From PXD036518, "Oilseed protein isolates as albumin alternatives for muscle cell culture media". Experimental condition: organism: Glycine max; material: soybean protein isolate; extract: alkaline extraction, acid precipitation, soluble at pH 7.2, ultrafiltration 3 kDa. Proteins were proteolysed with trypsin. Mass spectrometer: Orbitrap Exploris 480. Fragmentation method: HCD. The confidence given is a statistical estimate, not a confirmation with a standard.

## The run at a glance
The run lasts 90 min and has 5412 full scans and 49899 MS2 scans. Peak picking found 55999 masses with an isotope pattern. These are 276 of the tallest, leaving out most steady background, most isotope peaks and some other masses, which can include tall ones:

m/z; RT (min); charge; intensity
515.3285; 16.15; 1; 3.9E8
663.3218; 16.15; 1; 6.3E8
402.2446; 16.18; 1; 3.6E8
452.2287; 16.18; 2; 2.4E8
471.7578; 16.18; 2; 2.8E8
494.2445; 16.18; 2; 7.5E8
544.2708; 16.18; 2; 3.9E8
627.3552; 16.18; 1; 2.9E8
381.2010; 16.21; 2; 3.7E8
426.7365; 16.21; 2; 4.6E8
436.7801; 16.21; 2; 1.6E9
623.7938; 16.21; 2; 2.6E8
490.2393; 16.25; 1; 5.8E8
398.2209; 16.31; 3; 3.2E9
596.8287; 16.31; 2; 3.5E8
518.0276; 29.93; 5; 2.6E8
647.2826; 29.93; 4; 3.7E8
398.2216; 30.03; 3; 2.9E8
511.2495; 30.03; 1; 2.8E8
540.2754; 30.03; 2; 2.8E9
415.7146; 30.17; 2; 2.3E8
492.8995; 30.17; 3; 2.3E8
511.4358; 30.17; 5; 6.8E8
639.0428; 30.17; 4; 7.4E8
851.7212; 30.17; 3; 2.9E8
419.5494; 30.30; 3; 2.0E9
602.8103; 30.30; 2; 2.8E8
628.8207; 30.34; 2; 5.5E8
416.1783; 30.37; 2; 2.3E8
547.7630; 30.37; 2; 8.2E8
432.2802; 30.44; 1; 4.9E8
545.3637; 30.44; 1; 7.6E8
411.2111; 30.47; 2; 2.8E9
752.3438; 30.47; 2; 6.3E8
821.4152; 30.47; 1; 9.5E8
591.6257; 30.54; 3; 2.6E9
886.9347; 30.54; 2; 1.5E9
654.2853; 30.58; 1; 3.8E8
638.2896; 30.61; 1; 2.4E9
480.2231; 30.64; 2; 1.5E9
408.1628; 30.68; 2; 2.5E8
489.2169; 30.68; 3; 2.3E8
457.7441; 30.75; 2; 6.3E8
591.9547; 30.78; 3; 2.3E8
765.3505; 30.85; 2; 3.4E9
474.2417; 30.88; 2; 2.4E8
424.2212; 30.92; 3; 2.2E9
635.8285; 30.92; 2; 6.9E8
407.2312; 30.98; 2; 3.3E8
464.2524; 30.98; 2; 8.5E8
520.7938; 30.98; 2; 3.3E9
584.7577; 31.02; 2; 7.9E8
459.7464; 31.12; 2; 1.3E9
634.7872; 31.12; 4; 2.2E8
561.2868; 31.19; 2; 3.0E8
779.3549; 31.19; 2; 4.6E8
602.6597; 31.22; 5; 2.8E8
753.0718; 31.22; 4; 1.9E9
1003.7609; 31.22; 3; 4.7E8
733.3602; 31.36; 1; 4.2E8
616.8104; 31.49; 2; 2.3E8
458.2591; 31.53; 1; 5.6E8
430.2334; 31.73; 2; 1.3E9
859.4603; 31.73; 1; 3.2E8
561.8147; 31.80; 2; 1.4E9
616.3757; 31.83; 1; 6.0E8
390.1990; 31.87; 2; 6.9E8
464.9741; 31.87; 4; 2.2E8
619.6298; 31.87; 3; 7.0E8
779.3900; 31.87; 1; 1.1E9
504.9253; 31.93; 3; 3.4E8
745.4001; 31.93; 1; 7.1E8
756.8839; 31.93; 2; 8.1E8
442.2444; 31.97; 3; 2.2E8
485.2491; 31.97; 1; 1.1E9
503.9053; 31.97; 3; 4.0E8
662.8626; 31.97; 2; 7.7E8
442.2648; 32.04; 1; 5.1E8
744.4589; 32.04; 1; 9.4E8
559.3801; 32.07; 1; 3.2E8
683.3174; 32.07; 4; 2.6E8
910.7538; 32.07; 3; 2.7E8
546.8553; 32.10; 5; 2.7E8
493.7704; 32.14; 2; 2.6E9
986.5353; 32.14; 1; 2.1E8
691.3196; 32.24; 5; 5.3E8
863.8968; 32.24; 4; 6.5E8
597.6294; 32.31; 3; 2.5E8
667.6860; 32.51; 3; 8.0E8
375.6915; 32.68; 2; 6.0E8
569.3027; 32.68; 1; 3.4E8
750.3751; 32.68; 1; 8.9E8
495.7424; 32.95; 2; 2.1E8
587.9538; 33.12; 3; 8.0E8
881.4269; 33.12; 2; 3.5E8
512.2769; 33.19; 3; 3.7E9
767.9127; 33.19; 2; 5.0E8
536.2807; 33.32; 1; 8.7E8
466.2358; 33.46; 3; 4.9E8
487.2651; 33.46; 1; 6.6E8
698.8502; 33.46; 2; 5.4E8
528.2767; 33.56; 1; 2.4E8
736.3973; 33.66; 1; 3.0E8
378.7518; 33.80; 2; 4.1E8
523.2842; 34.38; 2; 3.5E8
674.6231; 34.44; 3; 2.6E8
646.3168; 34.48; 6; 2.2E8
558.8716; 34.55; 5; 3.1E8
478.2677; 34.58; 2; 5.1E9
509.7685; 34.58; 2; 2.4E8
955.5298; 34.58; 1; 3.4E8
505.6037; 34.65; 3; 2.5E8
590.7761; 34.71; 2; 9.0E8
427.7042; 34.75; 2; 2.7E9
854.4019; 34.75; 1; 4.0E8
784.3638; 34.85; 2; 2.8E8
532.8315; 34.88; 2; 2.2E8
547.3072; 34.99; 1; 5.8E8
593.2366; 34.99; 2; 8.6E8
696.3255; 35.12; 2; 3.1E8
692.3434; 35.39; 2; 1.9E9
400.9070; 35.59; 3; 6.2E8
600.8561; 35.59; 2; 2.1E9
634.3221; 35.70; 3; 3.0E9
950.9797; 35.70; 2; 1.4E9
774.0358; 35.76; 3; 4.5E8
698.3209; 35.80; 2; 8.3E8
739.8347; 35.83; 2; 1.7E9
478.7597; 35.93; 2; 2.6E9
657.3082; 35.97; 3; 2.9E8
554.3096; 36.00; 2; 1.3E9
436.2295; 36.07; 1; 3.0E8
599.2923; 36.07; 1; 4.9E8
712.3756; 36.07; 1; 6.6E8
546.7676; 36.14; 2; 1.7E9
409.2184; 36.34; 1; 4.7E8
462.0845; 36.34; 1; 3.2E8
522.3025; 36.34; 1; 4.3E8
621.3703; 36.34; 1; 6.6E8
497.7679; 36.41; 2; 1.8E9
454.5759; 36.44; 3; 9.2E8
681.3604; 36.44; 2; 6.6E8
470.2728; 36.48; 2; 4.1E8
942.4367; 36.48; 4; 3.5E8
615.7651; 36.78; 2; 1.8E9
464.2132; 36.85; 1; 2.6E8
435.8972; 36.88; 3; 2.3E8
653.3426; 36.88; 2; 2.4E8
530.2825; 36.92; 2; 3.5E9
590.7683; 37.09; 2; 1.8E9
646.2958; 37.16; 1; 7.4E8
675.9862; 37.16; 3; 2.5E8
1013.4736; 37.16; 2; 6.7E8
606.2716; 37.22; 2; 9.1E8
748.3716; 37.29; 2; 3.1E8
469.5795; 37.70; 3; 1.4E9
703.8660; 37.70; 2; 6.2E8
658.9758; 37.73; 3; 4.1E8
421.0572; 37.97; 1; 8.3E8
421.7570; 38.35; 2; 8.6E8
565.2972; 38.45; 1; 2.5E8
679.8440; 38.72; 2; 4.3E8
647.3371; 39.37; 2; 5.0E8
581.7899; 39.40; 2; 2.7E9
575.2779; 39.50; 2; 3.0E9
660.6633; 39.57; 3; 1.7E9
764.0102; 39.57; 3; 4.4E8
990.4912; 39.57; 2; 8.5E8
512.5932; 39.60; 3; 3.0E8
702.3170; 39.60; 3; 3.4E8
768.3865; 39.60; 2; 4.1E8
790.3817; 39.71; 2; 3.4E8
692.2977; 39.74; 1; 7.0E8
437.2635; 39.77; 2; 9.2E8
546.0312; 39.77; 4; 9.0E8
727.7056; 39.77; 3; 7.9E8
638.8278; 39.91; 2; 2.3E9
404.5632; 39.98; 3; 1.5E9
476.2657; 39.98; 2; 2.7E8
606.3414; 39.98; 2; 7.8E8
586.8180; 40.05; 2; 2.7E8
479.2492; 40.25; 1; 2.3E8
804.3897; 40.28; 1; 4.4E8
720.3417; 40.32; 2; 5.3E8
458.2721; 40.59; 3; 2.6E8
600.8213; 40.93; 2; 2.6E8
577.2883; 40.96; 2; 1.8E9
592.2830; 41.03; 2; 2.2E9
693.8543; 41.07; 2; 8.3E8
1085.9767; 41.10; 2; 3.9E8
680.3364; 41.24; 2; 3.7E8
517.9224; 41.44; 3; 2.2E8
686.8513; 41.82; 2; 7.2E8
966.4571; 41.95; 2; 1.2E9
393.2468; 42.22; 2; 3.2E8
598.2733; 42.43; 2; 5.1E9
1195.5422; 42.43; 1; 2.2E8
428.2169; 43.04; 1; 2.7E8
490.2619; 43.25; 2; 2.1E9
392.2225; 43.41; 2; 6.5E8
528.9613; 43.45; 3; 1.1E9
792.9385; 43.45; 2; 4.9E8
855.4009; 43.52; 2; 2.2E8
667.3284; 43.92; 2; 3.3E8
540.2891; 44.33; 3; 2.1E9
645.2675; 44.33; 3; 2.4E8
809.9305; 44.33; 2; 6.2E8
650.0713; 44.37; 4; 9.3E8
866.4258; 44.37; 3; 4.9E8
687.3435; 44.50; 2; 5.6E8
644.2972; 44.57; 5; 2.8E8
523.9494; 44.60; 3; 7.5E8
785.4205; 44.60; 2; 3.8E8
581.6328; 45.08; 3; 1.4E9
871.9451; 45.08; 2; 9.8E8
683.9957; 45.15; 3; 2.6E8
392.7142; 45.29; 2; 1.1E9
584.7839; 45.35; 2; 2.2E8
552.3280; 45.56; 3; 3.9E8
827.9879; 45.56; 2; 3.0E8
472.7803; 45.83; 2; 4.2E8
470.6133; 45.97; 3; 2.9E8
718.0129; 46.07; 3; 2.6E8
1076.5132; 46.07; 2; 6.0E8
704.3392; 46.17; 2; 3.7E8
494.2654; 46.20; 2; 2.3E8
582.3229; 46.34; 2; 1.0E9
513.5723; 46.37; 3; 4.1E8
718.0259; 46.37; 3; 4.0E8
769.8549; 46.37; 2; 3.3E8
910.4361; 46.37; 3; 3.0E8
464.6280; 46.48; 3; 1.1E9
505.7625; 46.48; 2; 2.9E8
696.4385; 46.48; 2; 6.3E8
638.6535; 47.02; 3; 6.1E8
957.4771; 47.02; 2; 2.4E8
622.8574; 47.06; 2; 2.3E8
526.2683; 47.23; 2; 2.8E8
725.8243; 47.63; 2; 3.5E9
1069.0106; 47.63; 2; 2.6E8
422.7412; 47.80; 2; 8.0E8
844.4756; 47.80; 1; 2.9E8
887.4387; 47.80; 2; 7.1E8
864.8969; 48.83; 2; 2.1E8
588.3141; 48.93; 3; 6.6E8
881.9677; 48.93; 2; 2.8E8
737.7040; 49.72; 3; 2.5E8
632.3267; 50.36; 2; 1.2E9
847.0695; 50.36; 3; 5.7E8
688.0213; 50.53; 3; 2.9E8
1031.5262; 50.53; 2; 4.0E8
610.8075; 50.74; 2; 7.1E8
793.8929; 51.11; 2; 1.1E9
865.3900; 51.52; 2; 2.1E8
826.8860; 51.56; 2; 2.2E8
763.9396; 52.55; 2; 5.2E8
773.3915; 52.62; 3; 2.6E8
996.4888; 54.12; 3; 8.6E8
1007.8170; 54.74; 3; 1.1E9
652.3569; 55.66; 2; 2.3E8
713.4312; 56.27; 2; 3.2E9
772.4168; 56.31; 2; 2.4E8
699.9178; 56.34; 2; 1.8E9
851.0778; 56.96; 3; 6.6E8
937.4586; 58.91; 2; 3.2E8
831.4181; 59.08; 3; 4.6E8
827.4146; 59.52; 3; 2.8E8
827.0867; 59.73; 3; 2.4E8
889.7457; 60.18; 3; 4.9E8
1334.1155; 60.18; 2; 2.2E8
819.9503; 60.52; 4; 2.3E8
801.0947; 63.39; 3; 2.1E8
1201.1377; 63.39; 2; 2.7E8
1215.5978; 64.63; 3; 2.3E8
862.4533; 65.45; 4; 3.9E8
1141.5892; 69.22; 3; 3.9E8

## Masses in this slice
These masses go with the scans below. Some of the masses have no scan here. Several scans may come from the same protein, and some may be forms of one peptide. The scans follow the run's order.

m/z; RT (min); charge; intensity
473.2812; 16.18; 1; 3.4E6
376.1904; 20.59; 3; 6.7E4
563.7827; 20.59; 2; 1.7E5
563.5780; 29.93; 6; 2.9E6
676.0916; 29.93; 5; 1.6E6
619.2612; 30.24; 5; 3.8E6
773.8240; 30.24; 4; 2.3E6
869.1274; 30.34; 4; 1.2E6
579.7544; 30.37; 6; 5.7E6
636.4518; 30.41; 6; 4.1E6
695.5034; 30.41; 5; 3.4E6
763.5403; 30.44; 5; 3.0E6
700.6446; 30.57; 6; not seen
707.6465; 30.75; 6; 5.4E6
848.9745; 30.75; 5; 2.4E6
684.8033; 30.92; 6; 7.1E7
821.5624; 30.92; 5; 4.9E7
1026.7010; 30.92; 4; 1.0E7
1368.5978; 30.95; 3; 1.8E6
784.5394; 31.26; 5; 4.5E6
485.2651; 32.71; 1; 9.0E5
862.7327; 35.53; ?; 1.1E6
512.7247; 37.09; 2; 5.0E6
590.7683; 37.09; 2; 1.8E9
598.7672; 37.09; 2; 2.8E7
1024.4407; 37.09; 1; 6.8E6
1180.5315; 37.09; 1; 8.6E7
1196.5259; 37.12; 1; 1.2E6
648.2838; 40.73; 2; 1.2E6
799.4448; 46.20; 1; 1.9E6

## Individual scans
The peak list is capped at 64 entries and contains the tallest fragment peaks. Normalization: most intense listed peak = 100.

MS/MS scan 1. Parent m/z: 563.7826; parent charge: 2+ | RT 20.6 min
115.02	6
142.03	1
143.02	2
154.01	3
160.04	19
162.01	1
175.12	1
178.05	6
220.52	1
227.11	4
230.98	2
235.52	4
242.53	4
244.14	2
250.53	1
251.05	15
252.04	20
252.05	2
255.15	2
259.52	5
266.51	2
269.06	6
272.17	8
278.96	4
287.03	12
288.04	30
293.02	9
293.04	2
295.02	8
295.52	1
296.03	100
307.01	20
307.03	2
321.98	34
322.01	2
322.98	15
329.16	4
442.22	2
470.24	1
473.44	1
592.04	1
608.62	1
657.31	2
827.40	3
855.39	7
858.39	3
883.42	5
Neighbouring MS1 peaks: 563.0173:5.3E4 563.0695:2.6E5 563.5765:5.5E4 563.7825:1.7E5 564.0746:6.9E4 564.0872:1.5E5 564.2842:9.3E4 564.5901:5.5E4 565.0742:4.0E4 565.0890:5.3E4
Best candidate: SRPEQQEPR
P(correct): 65%
Protein: Glycinin G5 (GY5, P04347), if the peptide is right
Fragment annotation:
y1: 175.12
y2: 272.17
y7: 883.42
y7++: 442.22
b2: 244.14
b4: 470.24
b7: 855.39
y2-NH3: 255.15
b2-NH3: 227.11
a7: 827.40

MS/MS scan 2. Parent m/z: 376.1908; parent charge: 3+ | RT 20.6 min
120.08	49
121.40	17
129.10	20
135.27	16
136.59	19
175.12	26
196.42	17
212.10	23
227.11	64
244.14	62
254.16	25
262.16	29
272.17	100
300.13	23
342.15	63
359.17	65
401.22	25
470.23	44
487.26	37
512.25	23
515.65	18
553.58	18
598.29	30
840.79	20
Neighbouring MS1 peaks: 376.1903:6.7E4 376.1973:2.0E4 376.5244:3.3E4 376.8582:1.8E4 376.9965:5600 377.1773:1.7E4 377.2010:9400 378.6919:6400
Best candidate: SRPEQQEPR
P(correct): 99%
Protein: Glycinin G5 (GY5, P04347)
Fragment annotation:
y1: 175.12
y2: 272.17
y2++: 136.59
y3: 401.22
b2: 244.14
b4: 470.23
b5: 598.29
y2-H2O: 254.16
y4-NH3: 512.25
b2-NH3: 227.11

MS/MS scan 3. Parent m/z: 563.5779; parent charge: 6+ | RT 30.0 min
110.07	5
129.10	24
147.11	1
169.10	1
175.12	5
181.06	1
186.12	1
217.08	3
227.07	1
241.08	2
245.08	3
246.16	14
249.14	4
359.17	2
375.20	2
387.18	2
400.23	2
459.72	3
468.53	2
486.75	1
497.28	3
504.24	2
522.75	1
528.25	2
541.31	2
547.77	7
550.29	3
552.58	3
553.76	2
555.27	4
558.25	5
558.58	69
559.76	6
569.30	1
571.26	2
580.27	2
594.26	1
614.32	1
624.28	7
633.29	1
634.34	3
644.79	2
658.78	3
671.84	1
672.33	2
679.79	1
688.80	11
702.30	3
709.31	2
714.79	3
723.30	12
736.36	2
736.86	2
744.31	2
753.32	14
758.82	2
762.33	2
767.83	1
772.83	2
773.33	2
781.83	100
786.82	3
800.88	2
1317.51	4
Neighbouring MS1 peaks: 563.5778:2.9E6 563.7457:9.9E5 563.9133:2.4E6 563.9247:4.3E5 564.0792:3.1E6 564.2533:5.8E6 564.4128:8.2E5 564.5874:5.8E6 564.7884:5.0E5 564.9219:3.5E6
Best candidate: RPSHGKHEDDEDEDEEEDQPRPDHPPQR
P(correct): 90%
Protein: Glycinin G5 (GY5, P04347)
Fragment annotation:
y1: 175.12
y3: 400.23
y4: 497.28
y4++: 249.14
y5: 634.34
y9++: 550.29
y10++: 614.32
y11++: 671.84
y12++: 736.36
y13++: 800.88
b9++: 522.75
b10++: 580.27
b10+++: 387.18
b11++: 644.79
b12++: 702.30
b12+++: 468.53
b10-H2O++: 571.26
imm H: 110.07
y11++ 13C: 672.33
y12++ 13C: 736.86

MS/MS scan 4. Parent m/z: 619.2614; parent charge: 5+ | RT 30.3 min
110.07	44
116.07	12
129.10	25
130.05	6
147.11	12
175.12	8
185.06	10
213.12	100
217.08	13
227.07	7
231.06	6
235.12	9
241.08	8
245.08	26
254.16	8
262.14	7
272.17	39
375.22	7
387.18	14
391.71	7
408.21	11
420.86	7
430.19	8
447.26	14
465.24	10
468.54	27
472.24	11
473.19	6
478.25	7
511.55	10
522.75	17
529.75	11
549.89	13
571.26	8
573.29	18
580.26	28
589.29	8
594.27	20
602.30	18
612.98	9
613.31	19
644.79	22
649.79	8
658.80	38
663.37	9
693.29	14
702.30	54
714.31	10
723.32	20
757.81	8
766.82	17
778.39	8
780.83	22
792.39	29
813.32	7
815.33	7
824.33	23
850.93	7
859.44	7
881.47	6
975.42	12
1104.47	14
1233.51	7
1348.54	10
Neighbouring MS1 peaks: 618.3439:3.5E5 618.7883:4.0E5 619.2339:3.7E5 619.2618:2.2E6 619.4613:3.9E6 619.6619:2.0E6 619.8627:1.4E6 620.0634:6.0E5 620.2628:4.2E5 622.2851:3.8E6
Against scan 3, the neutral mass is about 284.15 Da lighter. Recurring here: scan 3's b9++, b10++, b10+++, b11++, b12++ and b12+++. Moved by the same mass, divided by the ion's charge: that scan's y4 to 213.12 (y2 here), y9++ to 408.21 (y7++ here), y10++ to 472.24 (y8++ here), y11++ to 529.75 (y9++ here), y12++ to 594.27 (y10++ here).
Best candidate: RPSHGKHEDDEDEDEEEDQPRPDHPP
P(correct): 99%
Protein: Glycinin G5 (GY5, P04347)
Fragment annotation:
y1: 116.07
y2: 213.12
y7++: 408.21
y8++: 472.24
y9++: 529.75
y10++: 594.27
y11++: 658.80
y12++: 723.32
y13++: 780.83
b2: 254.16
b4: 478.25
b6: 663.37
b8++: 465.24
b9++: 522.75
b10++: 580.26
b10+++: 387.18
b11++: 644.79
b11+++: 430.19
b12++: 702.30
b12+++: 468.54
b13++: 766.82
b13+++: 511.55
b14++: 824.33
b14+++: 549.89
y11-H2O++: 649.79
y12-H2O++: 714.31
b7-H2O++: 391.71
b10-H2O++: 571.26
b12-H2O++: 693.29
b13-H2O++: 757.81
b14-H2O++: 815.33
int(ED-CO): 217.08
int(ED-H2O): 227.07
int(DD): 231.06
int(HP): 235.12
int(ED): 245.08
imm H: 110.07

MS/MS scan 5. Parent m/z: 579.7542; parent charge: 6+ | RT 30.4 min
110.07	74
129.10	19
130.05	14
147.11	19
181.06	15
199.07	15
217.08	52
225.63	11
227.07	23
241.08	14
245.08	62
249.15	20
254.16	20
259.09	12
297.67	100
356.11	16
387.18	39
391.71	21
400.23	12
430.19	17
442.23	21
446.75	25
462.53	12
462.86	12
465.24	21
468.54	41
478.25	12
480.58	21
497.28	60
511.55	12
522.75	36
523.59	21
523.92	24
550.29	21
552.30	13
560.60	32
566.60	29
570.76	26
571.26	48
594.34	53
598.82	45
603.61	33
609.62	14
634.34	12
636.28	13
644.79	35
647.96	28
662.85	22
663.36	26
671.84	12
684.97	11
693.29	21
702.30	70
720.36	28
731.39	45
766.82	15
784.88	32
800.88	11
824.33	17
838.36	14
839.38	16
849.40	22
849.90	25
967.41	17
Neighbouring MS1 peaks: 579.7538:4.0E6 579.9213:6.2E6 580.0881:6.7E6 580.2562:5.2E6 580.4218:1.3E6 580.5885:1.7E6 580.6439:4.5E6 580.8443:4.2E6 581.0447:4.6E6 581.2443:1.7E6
Against scan 3, this peptide measures about 97.06 Da heavier. Shared peaks include scan 3's b9++, b10+++, b11++, b12++ and b12+++. Moved by the same mass, divided by the ion's charge: that scan's y3 to 497.28 (y4 here), y4 to 594.34 (y5 here), y4++ to 297.67 (y5++ here), y5 to 731.39 (y6 here), y9++ to 598.82 (y10++ here).
Best candidate: RPSHGKHEDDEDEDEEEDQPRPDHPPQRP
P(correct): 99%
Protein: Glycinin G5 (GY5, P04347)
Fragment annotation:
y3: 400.23
y4: 497.28
y4++: 249.15
y5: 594.34
y5++: 297.67
y6: 731.39
y9++: 550.29
y10++: 598.82
y11++: 662.85
y11+++: 442.23
y12++: 720.36
y12+++: 480.58
y13++: 784.88
y13+++: 523.59
y14++: 849.40
y14+++: 566.60
y15+++: 609.62
y16+++: 647.96
b2: 254.16
b4: 478.25
b8++: 465.24
b9++: 522.75
b10+++: 387.18
b11++: 644.79
b11+++: 430.19
b12++: 702.30
b12+++: 468.54
b13++: 766.82
b13+++: 511.55
b14++: 824.33
b7-H2O++: 391.71
b10-H2O++: 571.26
b12-H2O++: 693.29
int(ED-CO): 217.08
int(ED-H2O): 227.07
int(EE-H2O): 241.08
int(ED): 245.08
int(EE): 259.09
imm H: 110.07
y13+++ 13C: 523.92
y14++ 13C: 849.90

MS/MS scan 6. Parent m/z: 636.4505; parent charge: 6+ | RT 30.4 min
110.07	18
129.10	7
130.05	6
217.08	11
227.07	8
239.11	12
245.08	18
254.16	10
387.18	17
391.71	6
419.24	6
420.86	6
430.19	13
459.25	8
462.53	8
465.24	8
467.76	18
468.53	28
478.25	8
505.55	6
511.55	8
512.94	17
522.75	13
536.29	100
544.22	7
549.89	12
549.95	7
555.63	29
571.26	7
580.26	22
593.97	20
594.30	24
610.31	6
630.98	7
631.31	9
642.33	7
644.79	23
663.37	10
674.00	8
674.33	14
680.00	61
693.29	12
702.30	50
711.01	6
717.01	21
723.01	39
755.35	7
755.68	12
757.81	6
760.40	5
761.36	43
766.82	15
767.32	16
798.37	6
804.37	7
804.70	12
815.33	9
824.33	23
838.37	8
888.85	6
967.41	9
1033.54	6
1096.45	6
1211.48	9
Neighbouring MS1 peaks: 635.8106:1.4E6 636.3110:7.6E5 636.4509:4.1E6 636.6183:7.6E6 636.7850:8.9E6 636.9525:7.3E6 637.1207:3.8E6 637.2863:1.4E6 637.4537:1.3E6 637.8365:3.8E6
Compared with scan 5, the neutral mass is about 340.18 Da heavier. Shared peaks include scan 5's b10+++, b11++, b11+++, b12++, b12+++, b13++, b13+++ and b14++. Shifted by that mass, divided by the ion's charge: that scan's y4++ to 419.24 (y7++ here), y5++ to 467.76 (y8++ here), y11+++ to 555.63 (y14+++ here), y12+++ to 593.97 (y15+++ here), y14+++ to 680.00 (y17+++ here).
Best candidate: RPSHGKHEDDEDEDEEEDQPRPDHPPQRPSRP
P(correct): 99%
Protein: Glycinin G5 (GY5, P04347)
Fragment annotation:
y7++: 419.24
y8++: 467.76
y9++: 536.29
y11++: 642.33
y13+++: 512.94
y14+++: 555.63
y15+++: 593.97
y17+++: 680.00
y18+++: 723.01
y19+++: 761.36
y20+++: 804.37
b2: 254.16
b4: 478.25
b6: 663.37
b8++: 465.24
b9++: 522.75
b10++: 580.26
b10+++: 387.18
b11++: 644.79
b11+++: 430.19
b12++: 702.30
b12+++: 468.53
b13++: 766.82
b13+++: 511.55
b14++: 824.33
b14+++: 549.89
b15++: 888.85
y8-NH3++: 459.25
y13-NH3++: 760.40
b7-H2O++: 391.71
b10-H2O++: 571.26
b12-H2O++: 693.29
b13-H2O++: 757.81
b14-H2O++: 815.33
int(ED-CO): 217.08
int(ED-H2O): 227.07
int(ED): 245.08
imm H: 110.07
y15+++ 13C: 594.30
b13++ 13C: 767.32
y20+++ 13C: 804.70

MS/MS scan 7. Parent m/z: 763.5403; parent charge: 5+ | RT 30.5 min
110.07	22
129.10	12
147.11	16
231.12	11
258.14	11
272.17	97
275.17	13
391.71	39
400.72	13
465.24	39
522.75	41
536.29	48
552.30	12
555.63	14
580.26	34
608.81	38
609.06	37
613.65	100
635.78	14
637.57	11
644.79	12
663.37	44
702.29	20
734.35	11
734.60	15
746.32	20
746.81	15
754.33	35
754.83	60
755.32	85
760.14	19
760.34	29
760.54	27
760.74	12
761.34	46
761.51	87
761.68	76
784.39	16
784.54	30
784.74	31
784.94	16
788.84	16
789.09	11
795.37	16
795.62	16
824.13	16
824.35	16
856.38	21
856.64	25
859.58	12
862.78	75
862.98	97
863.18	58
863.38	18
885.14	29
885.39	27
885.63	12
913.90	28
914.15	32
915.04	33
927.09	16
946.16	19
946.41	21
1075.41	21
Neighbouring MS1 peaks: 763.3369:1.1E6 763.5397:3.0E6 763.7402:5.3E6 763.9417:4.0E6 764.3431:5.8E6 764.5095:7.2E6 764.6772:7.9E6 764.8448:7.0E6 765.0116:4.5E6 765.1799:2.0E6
The same neutral mass as scan 6, in a different charge state and at about the same time. The peaks in common include scan 6's b6, b8++, b9++, b10++, b11++, y9++ and y14+++.
Best candidate: RPSHGKHEDDEDEDEEEDQPRPDHPPQRPSRP
P(correct): 90%
Protein: Glycinin G5 (GY5, P04347)
Fragment annotation:
y2: 272.17
y9++: 536.29
y14+++: 555.63
b6: 663.37
b7++: 400.72
b8++: 465.24
b9++: 522.75
b10++: 580.26
b11++: 644.79
b18++: 1075.41
b23+++: 915.04
b7-H2O++: 391.71
b11-H2O++: 635.78
precursor-NH3^5: 760.14
imm H: 110.07
precursor-NH3^5 13C: 760.34
precursor-NH3^5 13C2: 760.54
precursor-NH3^5 13C3: 760.74

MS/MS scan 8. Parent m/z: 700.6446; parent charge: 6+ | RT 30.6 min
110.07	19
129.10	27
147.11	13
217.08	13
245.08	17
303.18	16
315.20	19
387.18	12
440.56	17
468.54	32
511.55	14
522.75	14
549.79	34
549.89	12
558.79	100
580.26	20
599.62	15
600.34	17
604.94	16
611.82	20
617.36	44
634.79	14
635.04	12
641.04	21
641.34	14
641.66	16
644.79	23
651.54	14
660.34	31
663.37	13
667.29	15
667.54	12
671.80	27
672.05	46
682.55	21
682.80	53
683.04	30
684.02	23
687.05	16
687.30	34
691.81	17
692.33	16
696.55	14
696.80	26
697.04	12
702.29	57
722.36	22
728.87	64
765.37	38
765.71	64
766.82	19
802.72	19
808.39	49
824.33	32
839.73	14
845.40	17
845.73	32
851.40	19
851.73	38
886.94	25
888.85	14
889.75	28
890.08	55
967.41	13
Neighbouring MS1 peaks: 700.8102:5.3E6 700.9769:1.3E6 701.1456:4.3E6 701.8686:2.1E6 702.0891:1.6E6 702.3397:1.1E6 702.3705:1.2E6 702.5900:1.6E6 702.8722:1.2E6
Compared with scan 7, this peptide measures about 385.16 Da heavier. Shared peaks include scan 7's b6, b9++, b10++ and b11++. Shifted by that mass, divided by the ion's charge: that scan's y9++ to 728.87 (y12++ here), y14+++ to 684.02 (y17+++ here).
Best candidate: RPSHGKHEDDEDEDEEEDQPRPDHPPQRPSRPEQQ
P(correct): 90%
Protein: Glycinin G5 (GY5, P04347)
Fragment annotation:
y10++: 611.82
y11++: 660.34
y11+++: 440.56
y12++: 728.87
y17+++: 684.02
y18+++: 722.36
y19+++: 765.37
y20+++: 808.39
y21+++: 851.40
y22+++: 889.75
b6: 663.37
b9++: 522.75
b10++: 580.26
b10+++: 387.18
b11++: 644.79
b12++: 702.29
b12+++: 468.54
b13++: 766.82
b13+++: 511.55
b14++: 824.33
b14+++: 549.89
b15++: 888.85
imm H: 110.07
y19+++ 13C: 765.71
y21+++ 13C: 851.73
y22+++ 13C: 890.08

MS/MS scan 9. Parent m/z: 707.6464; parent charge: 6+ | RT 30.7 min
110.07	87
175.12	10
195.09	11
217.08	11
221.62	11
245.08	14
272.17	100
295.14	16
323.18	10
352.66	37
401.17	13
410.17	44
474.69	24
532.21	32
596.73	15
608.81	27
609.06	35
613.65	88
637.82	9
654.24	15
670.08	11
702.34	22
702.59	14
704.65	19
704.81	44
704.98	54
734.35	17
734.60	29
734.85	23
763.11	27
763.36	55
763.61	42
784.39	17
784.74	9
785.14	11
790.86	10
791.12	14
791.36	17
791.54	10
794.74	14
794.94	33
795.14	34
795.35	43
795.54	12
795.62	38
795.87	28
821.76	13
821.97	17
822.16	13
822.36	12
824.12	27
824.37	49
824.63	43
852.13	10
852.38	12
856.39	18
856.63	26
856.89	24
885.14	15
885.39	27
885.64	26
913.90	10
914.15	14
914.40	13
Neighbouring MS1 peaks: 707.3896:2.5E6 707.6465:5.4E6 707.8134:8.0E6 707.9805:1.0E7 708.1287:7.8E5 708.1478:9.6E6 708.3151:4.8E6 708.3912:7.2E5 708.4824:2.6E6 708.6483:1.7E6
Best candidate: HGKHEDDEDEDEEEDQPRPDHPPQRPSRPEQQEPR
P(correct): 90%
Protein: Glycinin G5 (GY5, P04347)
Fragment annotation:
y1: 175.12
y2: 272.17
y15+++: 613.65
b2: 195.09
b3: 323.18
b5++: 295.14
b6++: 352.66
b7++: 410.17
b8++: 474.69
b9++: 532.21
b10++: 596.73
b11++: 654.24
b4-H2O++: 221.62
b7-H2O++: 401.17
precursor-H2O^6: 704.65
precursor-NH3^6: 704.81
imm H: 110.07
precursor-NH3^6 13C: 704.98

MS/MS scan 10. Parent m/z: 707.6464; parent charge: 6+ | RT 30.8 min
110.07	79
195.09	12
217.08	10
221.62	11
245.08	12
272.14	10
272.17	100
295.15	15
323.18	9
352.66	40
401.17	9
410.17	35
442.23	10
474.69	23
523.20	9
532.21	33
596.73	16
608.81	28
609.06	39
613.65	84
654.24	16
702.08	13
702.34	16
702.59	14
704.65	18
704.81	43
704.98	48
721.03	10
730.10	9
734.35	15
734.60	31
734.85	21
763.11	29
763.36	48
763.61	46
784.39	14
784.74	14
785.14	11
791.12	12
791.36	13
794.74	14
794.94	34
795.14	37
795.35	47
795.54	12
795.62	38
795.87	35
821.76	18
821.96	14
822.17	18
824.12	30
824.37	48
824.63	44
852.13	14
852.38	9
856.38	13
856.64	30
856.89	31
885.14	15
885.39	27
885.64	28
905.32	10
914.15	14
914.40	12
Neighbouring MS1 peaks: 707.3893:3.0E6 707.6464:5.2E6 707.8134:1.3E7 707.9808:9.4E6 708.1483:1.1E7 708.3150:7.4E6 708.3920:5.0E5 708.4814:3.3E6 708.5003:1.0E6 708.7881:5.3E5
The same precursor as scan 9 and at about the same time. Recurring here: that scan's b6++, b7++, b8++, b9++, b10++, b11++, y2 and y15+++.
Best candidate: HGKHEDDEDEDEEEDQPRPDHPPQRPSRPEQQEPR
P(correct): 90%
Protein: Glycinin G5 (GY5, P04347)
Fragment annotation:
y2: 272.17
y15+++: 613.65
b2: 195.09
b3: 323.18
b5++: 295.15
b6++: 352.66
b7++: 410.17
b8++: 474.69
b9++: 532.21
b10++: 596.73
b11++: 654.24
b15++: 905.32
b4-H2O: 442.23
b4-H2O++: 221.62
b7-H2O++: 401.17
b9-H2O++: 523.20
precursor-H2O^6: 704.65
precursor-NH3^6: 704.81
imm H: 110.07
precursor-NH3^6 13C: 704.98

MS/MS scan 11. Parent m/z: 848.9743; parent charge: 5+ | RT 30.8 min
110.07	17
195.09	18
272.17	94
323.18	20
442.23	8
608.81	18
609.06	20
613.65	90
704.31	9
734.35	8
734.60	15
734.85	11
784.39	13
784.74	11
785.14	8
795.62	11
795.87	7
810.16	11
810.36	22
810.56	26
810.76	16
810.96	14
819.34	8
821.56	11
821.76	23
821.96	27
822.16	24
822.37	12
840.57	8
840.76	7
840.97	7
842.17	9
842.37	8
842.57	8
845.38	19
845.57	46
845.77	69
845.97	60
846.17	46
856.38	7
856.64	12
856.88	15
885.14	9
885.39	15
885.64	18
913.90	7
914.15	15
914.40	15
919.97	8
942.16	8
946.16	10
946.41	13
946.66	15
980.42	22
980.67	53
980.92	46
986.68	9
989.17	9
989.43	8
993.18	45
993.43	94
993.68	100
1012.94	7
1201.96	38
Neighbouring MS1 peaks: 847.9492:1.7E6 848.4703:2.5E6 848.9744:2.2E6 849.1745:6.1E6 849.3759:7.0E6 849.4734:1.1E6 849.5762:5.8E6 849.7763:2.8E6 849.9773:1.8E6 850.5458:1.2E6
Same neutral mass as scan 9, in a different charge state and at about the same time. Shared peaks include scan 9's b2, b3, y2 and y15+++.
Best candidate: HGKHEDDEDEDEEEDQPRPDHPPQRPSRPEQQEPR
P(correct): 60%
Protein: Glycinin G5 (GY5, P04347), if the peptide is right
Fragment annotation:
y2: 272.17
y15++: 919.97
y15+++: 613.65
y33^5: 810.16
y34^5: 821.56
b2: 195.09
b3: 323.18
b6: 704.31
b7: 819.34
b20++: 1201.96
b4-H2O: 442.23
precursor-H2O^5: 845.38
precursor-NH3^5: 845.57
imm H: 110.07
y33^5 13C: 810.36
y33^5 13C2: 810.56
y33^5 13C3: 810.76
y34^5 13C: 821.76
y34^5 13C2: 821.96
y34^5 13C3: 822.16
precursor-NH3^5 13C: 845.77
precursor-NH3^5 13C2: 845.97
precursor-NH3^5 13C3: 846.17

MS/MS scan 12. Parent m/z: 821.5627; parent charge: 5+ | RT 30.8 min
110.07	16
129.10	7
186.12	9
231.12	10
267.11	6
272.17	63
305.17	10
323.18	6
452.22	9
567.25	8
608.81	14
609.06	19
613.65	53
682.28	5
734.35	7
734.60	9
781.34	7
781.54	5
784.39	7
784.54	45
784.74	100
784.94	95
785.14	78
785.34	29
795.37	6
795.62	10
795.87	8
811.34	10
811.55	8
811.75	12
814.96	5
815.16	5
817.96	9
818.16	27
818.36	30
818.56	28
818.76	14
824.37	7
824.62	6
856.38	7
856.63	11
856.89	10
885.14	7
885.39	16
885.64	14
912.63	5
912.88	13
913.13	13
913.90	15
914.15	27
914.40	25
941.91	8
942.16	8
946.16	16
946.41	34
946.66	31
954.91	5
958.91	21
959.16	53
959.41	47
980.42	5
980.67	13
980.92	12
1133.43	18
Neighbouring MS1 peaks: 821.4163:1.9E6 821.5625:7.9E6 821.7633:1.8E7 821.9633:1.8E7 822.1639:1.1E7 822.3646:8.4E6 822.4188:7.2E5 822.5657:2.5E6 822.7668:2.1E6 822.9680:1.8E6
Against scan 9, the neutral mass is about 137.06 Da lighter. The peaks in common include scan 9's y2 and y15+++. Shifted by that mass: scan 9's b3 to 186.12 (b2 here).
Best candidate: GKHEDDEDEDEEEDQPRPDHPPQRPSRPEQQEPR
P(correct): 60%
Protein: Glycinin G5 (GY5, P04347), if the peptide is right
Fragment annotation:
y2: 272.17
y15+++: 613.65
y32^5: 784.54
b2: 186.12
b3: 323.18
b4: 452.22
b5: 567.25
b6: 682.28
b19++: 1133.43
b3-H2O: 305.17
precursor-H2O^5: 817.96
precursor-NH3^5: 818.16
imm H: 110.07
y32^5 13C: 784.74
y32^5 13C2: 784.94
y32^5 13C3: 785.14
precursor-NH3^5 13C: 818.36
precursor-NH3^5 13C2: 818.56
precursor-NH3^5 13C3: 818.76

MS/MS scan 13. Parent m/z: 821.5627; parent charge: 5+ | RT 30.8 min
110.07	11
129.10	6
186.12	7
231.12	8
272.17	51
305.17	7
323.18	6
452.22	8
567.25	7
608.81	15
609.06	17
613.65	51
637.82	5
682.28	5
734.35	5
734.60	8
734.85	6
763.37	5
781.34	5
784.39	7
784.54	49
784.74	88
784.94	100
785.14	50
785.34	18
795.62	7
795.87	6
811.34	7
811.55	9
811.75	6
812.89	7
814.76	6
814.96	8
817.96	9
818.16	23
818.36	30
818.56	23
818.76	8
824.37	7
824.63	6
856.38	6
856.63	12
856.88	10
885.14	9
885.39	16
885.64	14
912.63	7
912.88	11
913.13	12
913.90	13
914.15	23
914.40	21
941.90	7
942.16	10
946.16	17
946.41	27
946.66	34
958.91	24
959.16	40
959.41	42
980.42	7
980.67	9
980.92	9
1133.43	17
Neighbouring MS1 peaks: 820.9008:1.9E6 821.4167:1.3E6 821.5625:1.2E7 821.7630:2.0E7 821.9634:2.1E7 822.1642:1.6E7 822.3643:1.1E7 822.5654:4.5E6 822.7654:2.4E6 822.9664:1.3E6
Compared with scan 9, the neutral mass is about 137.06 Da lighter. Shared peaks include that scan's y2 and y15+++. Shifted by that mass: scan 9's b3 to 186.12 (b2 here).
Best candidate: GKHEDDEDEDEEEDQPRPDHPPQRPSRPEQQEPR
P(correct): 60%
Protein: Glycinin G5 (GY5, P04347), if the peptide is right
Fragment annotation:
y2: 272.17
y15+++: 613.65
y32^5: 784.54
b2: 186.12
b3: 323.18
b4: 452.22
b5: 567.25
b6: 682.28
b19++: 1133.43
b3-H2O: 305.17
precursor-H2O^5: 817.96
precursor-NH3^5: 818.16
imm H: 110.07
y32^5 13C: 784.74
y32^5 13C2: 784.94
y32^5 13C3: 785.14
precursor-NH3^5 13C: 818.36
precursor-NH3^5 13C2: 818.56
precursor-NH3^5 13C3: 818.76

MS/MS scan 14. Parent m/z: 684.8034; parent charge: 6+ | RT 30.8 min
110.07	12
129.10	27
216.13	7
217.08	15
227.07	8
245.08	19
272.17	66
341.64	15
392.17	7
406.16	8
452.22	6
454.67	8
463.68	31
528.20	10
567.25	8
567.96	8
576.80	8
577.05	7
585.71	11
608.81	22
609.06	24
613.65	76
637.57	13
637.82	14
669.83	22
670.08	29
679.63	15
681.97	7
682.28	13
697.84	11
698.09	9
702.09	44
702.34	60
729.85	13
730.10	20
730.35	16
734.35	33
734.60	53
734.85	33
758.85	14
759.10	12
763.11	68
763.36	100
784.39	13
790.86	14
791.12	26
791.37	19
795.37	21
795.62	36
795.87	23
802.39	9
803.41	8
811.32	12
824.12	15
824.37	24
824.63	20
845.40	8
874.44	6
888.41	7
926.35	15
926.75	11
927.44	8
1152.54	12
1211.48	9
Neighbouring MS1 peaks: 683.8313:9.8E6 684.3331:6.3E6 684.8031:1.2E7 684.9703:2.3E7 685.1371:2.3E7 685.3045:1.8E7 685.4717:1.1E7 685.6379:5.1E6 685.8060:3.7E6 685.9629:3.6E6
Compared with scan 9, this peptide measures about 137.06 Da lighter. The peaks in common include that scan's y2 and y15+++. Shifted by that mass, divided by the ion's charge: scan 9's b7++ to 341.64 (b6++ here), b8++ to 406.16 (b7++ here), b9++ to 463.68 (b8++ here), b10++ to 528.20 (b9++ here), b11++ to 585.71 (b10++ here).
Best candidate: GKHEDDEDEDEEEDQPRPDHPPQRPSRPEQQEPR
P(correct): 90%
Protein: Glycinin G5 (GY5, P04347)
Fragment annotation:
y2: 272.17
y14+++: 567.96
y15+++: 613.65
b4: 452.22
b5: 567.25
b6: 682.28
b6++: 341.64
b7: 811.32
b7++: 406.16
b8: 926.35
b8++: 463.68
b9++: 528.20
b10++: 585.71
b8-H2O++: 454.67
precursor-NH3^6: 681.97
imm H: 110.07

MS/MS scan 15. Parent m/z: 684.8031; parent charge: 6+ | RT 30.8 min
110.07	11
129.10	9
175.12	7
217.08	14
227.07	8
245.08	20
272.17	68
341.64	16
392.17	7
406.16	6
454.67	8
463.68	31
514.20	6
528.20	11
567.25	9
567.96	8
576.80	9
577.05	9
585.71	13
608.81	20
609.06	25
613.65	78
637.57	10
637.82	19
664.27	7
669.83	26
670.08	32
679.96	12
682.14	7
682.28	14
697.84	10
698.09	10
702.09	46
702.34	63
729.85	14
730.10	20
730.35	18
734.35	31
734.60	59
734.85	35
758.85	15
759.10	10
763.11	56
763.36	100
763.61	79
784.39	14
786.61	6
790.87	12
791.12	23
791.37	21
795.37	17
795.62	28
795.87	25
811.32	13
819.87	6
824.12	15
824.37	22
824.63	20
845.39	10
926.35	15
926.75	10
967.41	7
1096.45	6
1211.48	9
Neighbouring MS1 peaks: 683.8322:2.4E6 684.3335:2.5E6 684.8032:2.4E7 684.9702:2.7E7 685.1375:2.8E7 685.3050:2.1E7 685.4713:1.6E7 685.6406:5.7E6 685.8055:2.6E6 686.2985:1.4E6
Same precursor as scan 14 and at about the same time. The peaks in common include that scan's b7++, b8, b8++, b9++, b10++, y2, y14+++ and y15+++.
Best candidate: GKHEDDEDEDEEEDQPRPDHPPQRPSRPEQQEPR
P(correct): 90%
Protein: Glycinin G5 (GY5, P04347)
Fragment annotation:
y1: 175.12
y2: 272.17
y14+++: 567.96
y15+++: 613.65
b5: 567.25
b6: 682.28
b6++: 341.64
b7: 811.32
b7++: 406.16
b8: 926.35
b8++: 463.68
b9++: 528.20
b10++: 585.71
b6-H2O: 664.27
b8-H2O++: 454.67
imm H: 110.07

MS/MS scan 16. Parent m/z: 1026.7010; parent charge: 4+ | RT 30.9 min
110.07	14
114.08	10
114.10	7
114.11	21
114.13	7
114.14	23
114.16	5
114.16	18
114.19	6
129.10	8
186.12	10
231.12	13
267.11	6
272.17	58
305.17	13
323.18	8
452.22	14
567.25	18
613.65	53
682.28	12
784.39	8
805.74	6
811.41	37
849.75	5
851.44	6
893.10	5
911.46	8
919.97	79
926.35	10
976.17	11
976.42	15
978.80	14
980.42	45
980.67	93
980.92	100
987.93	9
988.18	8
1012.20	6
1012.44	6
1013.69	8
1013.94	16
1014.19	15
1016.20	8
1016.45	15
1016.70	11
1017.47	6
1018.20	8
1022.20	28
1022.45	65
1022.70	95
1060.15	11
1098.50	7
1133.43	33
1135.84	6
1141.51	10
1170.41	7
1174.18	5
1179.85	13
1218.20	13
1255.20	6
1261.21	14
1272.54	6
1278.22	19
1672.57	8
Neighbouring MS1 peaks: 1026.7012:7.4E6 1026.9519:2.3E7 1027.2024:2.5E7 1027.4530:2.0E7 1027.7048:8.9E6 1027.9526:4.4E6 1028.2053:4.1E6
The same neutral mass as scan 15, at another charge and at about the same time. Shared peaks include scan 15's b5, b6, b8, y2 and y15+++.
Best candidate: GKHEDDEDEDEEEDQPRPDHPPQRPSRPEQQEPR
P(correct): 90%
Protein: Glycinin G5 (GY5, P04347)
Fragment annotation:
y2: 272.17
y14++: 851.44
y15++: 919.97
y15+++: 613.65
y20+++: 811.41
y21+++: 849.75
y24+++: 978.80
y26+++: 1060.15
y27+++: 1098.50
y28+++: 1141.51
y29+++: 1179.85
y30+++: 1218.20
y31+++: 1261.21
y32++++: 980.42
y33++++: 1012.44
b2: 186.12
b3: 323.18
b4: 452.22
b5: 567.25
b6: 682.28
b8: 926.35
b10: 1170.41
b14: 1672.57
b19++: 1133.43
b32+++: 1278.22
y15-NH3++: 911.46
b3-H2O: 305.17
precursor-H2O++++: 1022.20
int(HE): 267.11
imm H: 110.07
y32++++ 13C: 980.67
y32++++ 13C2: 980.92
precursor-H2O++++ 13C: 1022.45
precursor-H2O++++ 13C2: 1022.70

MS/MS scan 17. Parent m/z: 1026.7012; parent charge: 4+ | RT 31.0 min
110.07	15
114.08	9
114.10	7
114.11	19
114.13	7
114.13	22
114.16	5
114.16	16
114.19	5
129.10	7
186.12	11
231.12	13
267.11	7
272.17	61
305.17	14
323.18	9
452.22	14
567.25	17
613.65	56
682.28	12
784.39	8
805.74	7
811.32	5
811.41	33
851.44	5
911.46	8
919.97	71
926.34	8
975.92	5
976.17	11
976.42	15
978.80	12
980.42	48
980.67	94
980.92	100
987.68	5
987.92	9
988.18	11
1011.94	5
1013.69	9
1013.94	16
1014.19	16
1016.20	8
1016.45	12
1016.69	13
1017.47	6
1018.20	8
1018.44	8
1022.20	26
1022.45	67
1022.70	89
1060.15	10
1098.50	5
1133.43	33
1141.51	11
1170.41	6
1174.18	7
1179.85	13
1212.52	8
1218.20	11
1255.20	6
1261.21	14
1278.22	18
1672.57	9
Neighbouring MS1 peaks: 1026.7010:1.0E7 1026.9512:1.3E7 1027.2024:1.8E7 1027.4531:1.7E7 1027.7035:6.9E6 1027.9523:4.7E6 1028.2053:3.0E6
Same neutral mass as scan 15, at another charge and at about the same time. The peaks in common include scan 15's b5, b6, b7, b8, y2 and y15+++.
Best candidate: GKHEDDEDEDEEEDQPRPDHPPQRPSRPEQQEPR
P(correct): 90%
Protein: Glycinin G5 (GY5, P04347)
Fragment annotation:
y2: 272.17
y14++: 851.44
y15++: 919.97
y15+++: 613.65
y20+++: 811.41
y24+++: 978.80
y26+++: 1060.15
y27+++: 1098.50
y28+++: 1141.51
y29+++: 1179.85
y30+++: 1218.20
y31+++: 1261.21
y32++++: 980.42
b2: 186.12
b3: 323.18
b4: 452.22
b5: 567.25
b6: 682.28
b7: 811.32
b8: 926.34
b10: 1170.41
b14: 1672.57
b19++: 1133.43
b32+++: 1278.22
y15-NH3++: 911.46
b3-H2O: 305.17
precursor-H2O++++: 1022.20
precursor-NH3++++: 1022.45
int(HE): 267.11
imm H: 110.07
y32++++ 13C: 980.67
y32++++ 13C2: 980.92
precursor-NH3++++ 13C: 1022.70

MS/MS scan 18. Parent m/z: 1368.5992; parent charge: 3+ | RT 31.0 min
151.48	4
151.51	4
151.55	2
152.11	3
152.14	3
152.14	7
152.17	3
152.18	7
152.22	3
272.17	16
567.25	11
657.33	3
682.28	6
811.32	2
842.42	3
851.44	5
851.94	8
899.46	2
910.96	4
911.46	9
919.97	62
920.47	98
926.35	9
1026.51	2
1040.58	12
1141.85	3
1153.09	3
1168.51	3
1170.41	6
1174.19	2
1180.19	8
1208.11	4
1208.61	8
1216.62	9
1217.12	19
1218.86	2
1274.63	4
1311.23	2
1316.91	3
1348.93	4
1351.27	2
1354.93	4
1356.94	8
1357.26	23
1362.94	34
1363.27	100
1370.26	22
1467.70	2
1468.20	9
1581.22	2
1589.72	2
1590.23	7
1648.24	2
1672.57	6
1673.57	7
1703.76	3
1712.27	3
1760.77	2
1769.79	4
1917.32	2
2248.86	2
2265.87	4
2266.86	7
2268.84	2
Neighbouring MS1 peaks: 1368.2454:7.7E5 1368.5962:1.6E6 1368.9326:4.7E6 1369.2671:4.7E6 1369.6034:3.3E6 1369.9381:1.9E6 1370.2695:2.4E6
Same neutral mass as scan 17, in a different charge state and at about the same time. The peaks in common include scan 17's b6, b7, b8, b10, b14, y2, y14++ and y15++.
Best candidate: GKHEDDEDEDEEEDQPRPDHPPQRPSRPEQQEPR
P(correct): 90%
Protein: Glycinin G5 (GY5, P04347)
Fragment annotation:
y2: 272.17
y5: 657.33
y14++: 851.44
y15++: 919.97
y20++: 1216.62
y24++: 1467.70
y26++: 1589.72
b5: 567.25
b6: 682.28
b7: 811.32
b8: 926.35
b10: 1170.41
b14: 1672.57
b19: 2265.87
y15-H2O++: 910.96
y15-NH3++: 911.46
y20-NH3++: 1208.11
y26-NH3++: 1581.22
y29-NH3++: 1760.77
y14++ 13C: 851.94
y15++ 13C: 920.47
y20-NH3++ 13C: 1208.61
y20++ 13C: 1217.12
y26++ 13C: 1590.23
b14 13C: 1673.57
b19 13C: 2266.86

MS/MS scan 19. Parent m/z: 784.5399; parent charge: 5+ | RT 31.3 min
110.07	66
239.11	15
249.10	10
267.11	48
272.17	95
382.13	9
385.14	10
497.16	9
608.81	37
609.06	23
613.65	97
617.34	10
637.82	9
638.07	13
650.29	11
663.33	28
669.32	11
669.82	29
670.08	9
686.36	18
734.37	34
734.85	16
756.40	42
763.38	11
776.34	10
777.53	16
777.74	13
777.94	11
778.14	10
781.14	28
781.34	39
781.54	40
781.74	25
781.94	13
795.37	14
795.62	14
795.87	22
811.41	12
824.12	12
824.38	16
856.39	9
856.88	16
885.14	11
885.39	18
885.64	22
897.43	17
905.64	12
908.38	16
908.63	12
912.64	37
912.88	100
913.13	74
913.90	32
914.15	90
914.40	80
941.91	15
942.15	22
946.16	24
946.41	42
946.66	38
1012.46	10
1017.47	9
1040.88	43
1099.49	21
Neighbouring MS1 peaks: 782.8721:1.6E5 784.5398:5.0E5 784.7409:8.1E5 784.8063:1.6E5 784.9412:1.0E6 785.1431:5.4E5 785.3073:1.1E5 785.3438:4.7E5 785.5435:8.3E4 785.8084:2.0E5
Relative to scan 16, the neutral mass is about 185.11 Da lighter. Shared peaks include that scan's y2, y15+++ and y20+++. Moved by the same mass, divided by the ion's charge: scan 16's b4 to 267.11 (b2 here), b5 to 382.13 (b3 here), b6 to 497.16 (b4 here), b19++ to 1040.88 (b17++ here).
Best candidate: HEDDEDEDEEEDQPRPDHPPQRPSRPEQQEPR
P(correct): 60%
Protein: Glycinin G5 (GY5, P04347), if the peptide is right
Fragment annotation:
y2: 272.17
y15+++: 613.65
y20+++: 811.41
b2: 267.11
b3: 382.13
b4: 497.16
b17++: 1040.88
b2-H2O: 249.10
a2: 239.11
precursor-NH3^5: 781.14
imm H: 110.07
precursor-NH3^5 13C: 781.34
precursor-NH3^5 13C2: 781.54
precursor-NH3^5 13C3: 781.74

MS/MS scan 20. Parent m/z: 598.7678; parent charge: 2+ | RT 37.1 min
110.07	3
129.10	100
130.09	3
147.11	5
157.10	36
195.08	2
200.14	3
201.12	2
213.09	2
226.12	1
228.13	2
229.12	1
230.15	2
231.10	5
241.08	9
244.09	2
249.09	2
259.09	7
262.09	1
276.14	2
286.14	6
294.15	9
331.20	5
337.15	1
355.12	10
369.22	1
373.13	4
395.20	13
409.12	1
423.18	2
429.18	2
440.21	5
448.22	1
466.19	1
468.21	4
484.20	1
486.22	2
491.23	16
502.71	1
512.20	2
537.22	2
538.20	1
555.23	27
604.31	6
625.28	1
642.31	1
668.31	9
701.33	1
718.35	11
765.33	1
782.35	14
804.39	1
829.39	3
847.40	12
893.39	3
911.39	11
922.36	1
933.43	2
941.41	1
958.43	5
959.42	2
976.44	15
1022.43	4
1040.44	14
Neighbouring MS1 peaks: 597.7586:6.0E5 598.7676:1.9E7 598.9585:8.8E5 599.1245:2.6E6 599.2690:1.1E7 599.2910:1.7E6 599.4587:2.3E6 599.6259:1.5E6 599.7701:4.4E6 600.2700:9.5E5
Best candidate: GVEENIC(+57.02)TM(+15.99)K
P(correct): 99%
Protein: Glycinin G5 (GY5, P04347)
Fragment annotation:
y1: 147.11
y2: 294.15
y3: 395.20
y4: 555.23
y5: 668.31
y6: 782.35
y7: 911.39
y8: 1040.44
b2: 157.10
b3: 286.14
b6: 642.31
y1-NH3: 130.09
y2-CH4SO: 230.15
y2-H2O: 276.14
y3-CH4SO: 331.20
y4-CH4SO: 491.23
y4-H2O: 537.22
y4-NH3: 538.20
y5-CH4SO: 604.31
y6-CH4SO: 718.35
y6-NH3: 765.33
y7-CH4SO: 847.40
y7-H2O: 893.39
y8-CH4SO: 976.44
y8-H2O: 1022.43
b5-NH3: 512.20
b6-NH3: 625.28
a2: 129.10
int(NI-CO): 200.14
int(VE-CO): 201.12
int(NI): 228.13
int(VE): 229.12
int(EE-CO): 231.10
int(EE-H2O): 241.08
int(EN): 244.09
int(TM(+15.99)): 249.09
int(EE): 259.09
int(C(+57.02)T): 262.09
int(EEN-H2O): 355.12
int(EEN): 373.13
int(C(+57.02)TM(+15.99)): 409.12
int(EENI): 486.22

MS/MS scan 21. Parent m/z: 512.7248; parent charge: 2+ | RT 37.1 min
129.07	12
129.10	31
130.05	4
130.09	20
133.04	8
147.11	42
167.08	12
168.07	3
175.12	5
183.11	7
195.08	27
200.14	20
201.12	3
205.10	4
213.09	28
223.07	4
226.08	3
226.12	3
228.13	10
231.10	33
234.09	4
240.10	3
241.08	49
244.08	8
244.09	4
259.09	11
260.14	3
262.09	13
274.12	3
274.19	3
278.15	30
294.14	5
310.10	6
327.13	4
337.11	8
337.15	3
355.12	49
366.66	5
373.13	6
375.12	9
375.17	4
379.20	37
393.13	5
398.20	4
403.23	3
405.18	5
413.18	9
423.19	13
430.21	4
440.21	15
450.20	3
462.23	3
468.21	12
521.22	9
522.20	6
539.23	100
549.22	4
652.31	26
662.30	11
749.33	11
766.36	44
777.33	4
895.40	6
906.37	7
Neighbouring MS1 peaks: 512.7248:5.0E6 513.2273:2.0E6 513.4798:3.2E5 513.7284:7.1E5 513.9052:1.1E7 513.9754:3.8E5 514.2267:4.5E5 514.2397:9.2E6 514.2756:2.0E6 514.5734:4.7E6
Best candidate: EENIC(+57.02)TMK
P(correct): 99%
Protein: Glycinin G5 (GY5, P04347)
Fragment annotation:
y1: 147.11
y2: 278.15
y3: 379.20
y4: 539.23
y5: 652.31
y6: 766.36
y7: 895.40
b2: 259.09
b3: 373.13
y1-H2O: 129.10
y1-NH3: 130.09
y2-H2O: 260.14
y4-H2O: 521.22
y4-NH3: 522.20
y6-NH3: 749.33
y6-NH3++: 375.17
b2-H2O: 241.08
b3-H2O: 355.12
b4-H2O: 468.21
a2: 231.10
int(NI-CO): 200.14
int(EN-H2O): 226.08
int(NI): 228.13
int(C(+57.02)T-CO): 234.09
int(C(+57.02)T-H2O): 244.08
int(EN): 244.09
int(C(+57.02)T): 262.09
int(IC(+57.02)): 274.12
int(C(+57.02)TM-H2O): 375.12
int(C(+57.02)TM): 393.13
imm C(cam): 133.04

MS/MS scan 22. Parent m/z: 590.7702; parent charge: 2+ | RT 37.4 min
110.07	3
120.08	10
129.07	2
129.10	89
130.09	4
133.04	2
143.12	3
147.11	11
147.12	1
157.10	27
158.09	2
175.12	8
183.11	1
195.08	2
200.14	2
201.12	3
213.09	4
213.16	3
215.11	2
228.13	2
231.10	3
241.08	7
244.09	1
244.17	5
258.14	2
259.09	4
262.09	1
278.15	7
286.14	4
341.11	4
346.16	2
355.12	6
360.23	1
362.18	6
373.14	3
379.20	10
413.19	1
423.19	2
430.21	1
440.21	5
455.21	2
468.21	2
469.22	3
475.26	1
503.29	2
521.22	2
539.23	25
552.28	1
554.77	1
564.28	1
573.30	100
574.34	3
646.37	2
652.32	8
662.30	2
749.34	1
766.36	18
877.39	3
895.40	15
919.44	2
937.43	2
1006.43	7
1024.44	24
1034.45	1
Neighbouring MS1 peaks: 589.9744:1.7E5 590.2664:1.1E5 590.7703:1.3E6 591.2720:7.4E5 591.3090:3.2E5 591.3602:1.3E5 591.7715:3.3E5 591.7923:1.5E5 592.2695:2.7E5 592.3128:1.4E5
Relative to scan 20, this peptide measures about 16.00 Da lighter. Recurring here: scan 20's b2, b3 and y1. Moved by the same mass: that scan's y2 to 278.15, y3 to 379.20, y4 to 539.23, y5 to 652.32, y6 to 766.36.
Best candidate: GVEENIC(+57.02)TMK
P(correct): 99%
Protein: Glycinin G5 (GY5, P04347)
Fragment annotation:
y1: 147.11
y2: 278.15
y3: 379.20
y4: 539.23
y5: 652.32
y6: 766.36
y7: 895.40
y8: 1024.44
b2: 157.10
b3: 286.14
y1-NH3: 130.09
y4-H2O: 521.22
y6-NH3: 749.34
y7-H2O: 877.39
y8-H2O: 1006.43
a2: 129.10
a3: 258.14
int(NI-CO): 200.14
int(NI): 228.13
int(EE-CO): 231.10
int(EE-H2O): 241.08
int(EN): 244.09
int(EE): 259.09
int(C(+57.02)T): 262.09
int(EEN-H2O): 355.12
int(EEN): 373.14
imm C(cam): 133.04

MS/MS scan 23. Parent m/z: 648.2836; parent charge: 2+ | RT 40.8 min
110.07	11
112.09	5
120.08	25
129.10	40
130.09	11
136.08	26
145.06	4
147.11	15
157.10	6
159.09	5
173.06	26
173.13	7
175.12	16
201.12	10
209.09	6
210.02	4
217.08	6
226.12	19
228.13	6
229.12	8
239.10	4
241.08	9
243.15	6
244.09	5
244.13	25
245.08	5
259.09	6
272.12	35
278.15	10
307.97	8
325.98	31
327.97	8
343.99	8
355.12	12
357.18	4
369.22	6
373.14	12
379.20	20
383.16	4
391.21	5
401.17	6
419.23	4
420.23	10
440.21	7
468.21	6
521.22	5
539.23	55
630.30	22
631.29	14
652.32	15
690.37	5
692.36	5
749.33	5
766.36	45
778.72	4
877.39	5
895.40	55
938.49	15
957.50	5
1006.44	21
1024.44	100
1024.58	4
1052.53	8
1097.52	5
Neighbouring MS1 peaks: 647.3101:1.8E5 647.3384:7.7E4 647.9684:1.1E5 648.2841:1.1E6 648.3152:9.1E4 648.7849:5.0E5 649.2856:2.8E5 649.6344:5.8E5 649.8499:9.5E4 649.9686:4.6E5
Relative to scan 22, this peptide measures about 115.03 Da heavier. Recurring here: scan 22's y1, y2, y3, y4, y5, y6, y7 and y8. Moved by the same mass: that scan's b2 to 272.12 (b3 here), b3 to 401.17 (b4 here).
Best candidate: N(+0.98)GVEENIC(+57.02)TMK
P(correct): 98%
Protein: Glycinin G5 (GY5, P04347)
Fragment annotation:
y1: 147.11
y2: 278.15
y3: 379.20
y4: 539.23
y5: 652.32
y6: 766.36
y7: 895.40
y8: 1024.44
b2: 173.06
b3: 272.12
b4: 401.17
y1-H2O: 129.10
y1-NH3: 130.09
y4-H2O: 521.22
y6-NH3: 749.33
y7-H2O: 877.39
y8-H2O: 1006.44
b4-H2O: 383.16
a2: 145.06
a3: 244.13
int(GV): 157.10
int(VE-CO): 201.12
int(NI): 228.13
int(VE): 229.12
int(EE-H2O): 241.08
int(EN): 244.09
int(EE): 259.09
int(EEN-H2O): 355.12
int(EEN): 373.14

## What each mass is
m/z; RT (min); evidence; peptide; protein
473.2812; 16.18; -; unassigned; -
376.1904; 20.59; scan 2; SRPEQQEPR; GY5
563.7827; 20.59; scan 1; SRPEQQEPR (uncertain); GY5, if the peptide is right
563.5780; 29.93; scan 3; RPSHGKHEDDEDEDEEEDQPRPDHPPQR; GY5
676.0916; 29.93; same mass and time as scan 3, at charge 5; RPSHGKHEDDEDEDEEEDQPRPDHPPQR; GY5
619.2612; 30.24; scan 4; RPSHGKHEDDEDEDEEEDQPRPDHPP; GY5
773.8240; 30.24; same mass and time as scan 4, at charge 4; RPSHGKHEDDEDEDEEEDQPRPDHPP; GY5
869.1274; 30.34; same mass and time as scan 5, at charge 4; RPSHGKHEDDEDEDEEEDQPRPDHPPQRP; GY5
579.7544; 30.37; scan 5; RPSHGKHEDDEDEDEEEDQPRPDHPPQRP; GY5
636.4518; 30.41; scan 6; RPSHGKHEDDEDEDEEEDQPRPDHPPQRPSRP; GY5
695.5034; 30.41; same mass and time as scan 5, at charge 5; RPSHGKHEDDEDEDEEEDQPRPDHPPQRP; GY5
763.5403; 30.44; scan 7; RPSHGKHEDDEDEDEEEDQPRPDHPPQRPSRP; GY5
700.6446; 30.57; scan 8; RPSHGKHEDDEDEDEEEDQPRPDHPPQRPSRPEQQ; GY5
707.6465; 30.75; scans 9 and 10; HGKHEDDEDEDEEEDQPRPDHPPQRPSRPEQQEPR; GY5
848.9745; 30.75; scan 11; HGKHEDDEDEDEEEDQPRPDHPPQRPSRPEQQEPR (uncertain); GY5, if the peptide is right
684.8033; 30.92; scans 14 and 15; GKHEDDEDEDEEEDQPRPDHPPQRPSRPEQQEPR; GY5
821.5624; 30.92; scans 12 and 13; GKHEDDEDEDEEEDQPRPDHPPQRPSRPEQQEPR (uncertain); GY5, if the peptide is right
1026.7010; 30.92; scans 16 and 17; GKHEDDEDEDEEEDQPRPDHPPQRPSRPEQQEPR; GY5
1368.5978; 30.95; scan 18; GKHEDDEDEDEEEDQPRPDHPPQRPSRPEQQEPR; GY5
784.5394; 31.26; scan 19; HEDDEDEDEEEDQPRPDHPPQRPSRPEQQEPR (uncertain); GY5, if the peptide is right
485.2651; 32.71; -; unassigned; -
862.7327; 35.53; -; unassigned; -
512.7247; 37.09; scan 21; EENIC(+57.02)TMK; GY5
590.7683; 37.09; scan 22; GVEENIC(+57.02)TMK; GY5
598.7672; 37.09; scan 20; GVEENIC(+57.02)TM(+15.99)K; GY5
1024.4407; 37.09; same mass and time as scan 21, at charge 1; EENIC(+57.02)TMK; GY5
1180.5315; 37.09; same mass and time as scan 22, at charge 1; GVEENIC(+57.02)TMK; GY5
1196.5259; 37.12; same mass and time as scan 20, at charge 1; GVEENIC(+57.02)TM(+15.99)K; GY5
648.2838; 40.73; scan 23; N(+0.98)GVEENIC(+57.02)TMK; GY5
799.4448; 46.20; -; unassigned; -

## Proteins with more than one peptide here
- Scans 2, 3, 4, 5, 6, 7, 8, 9, 10, 14, 15, 16, 17, 18, 20, 21, 22 and 23: 11 peptides of Glycinin G5 (GY5, P04347). These scans cover residues 299-336 and 344-354 of its 516 residues. Scans 1, 11, 12, 13 and 19 may belong here too.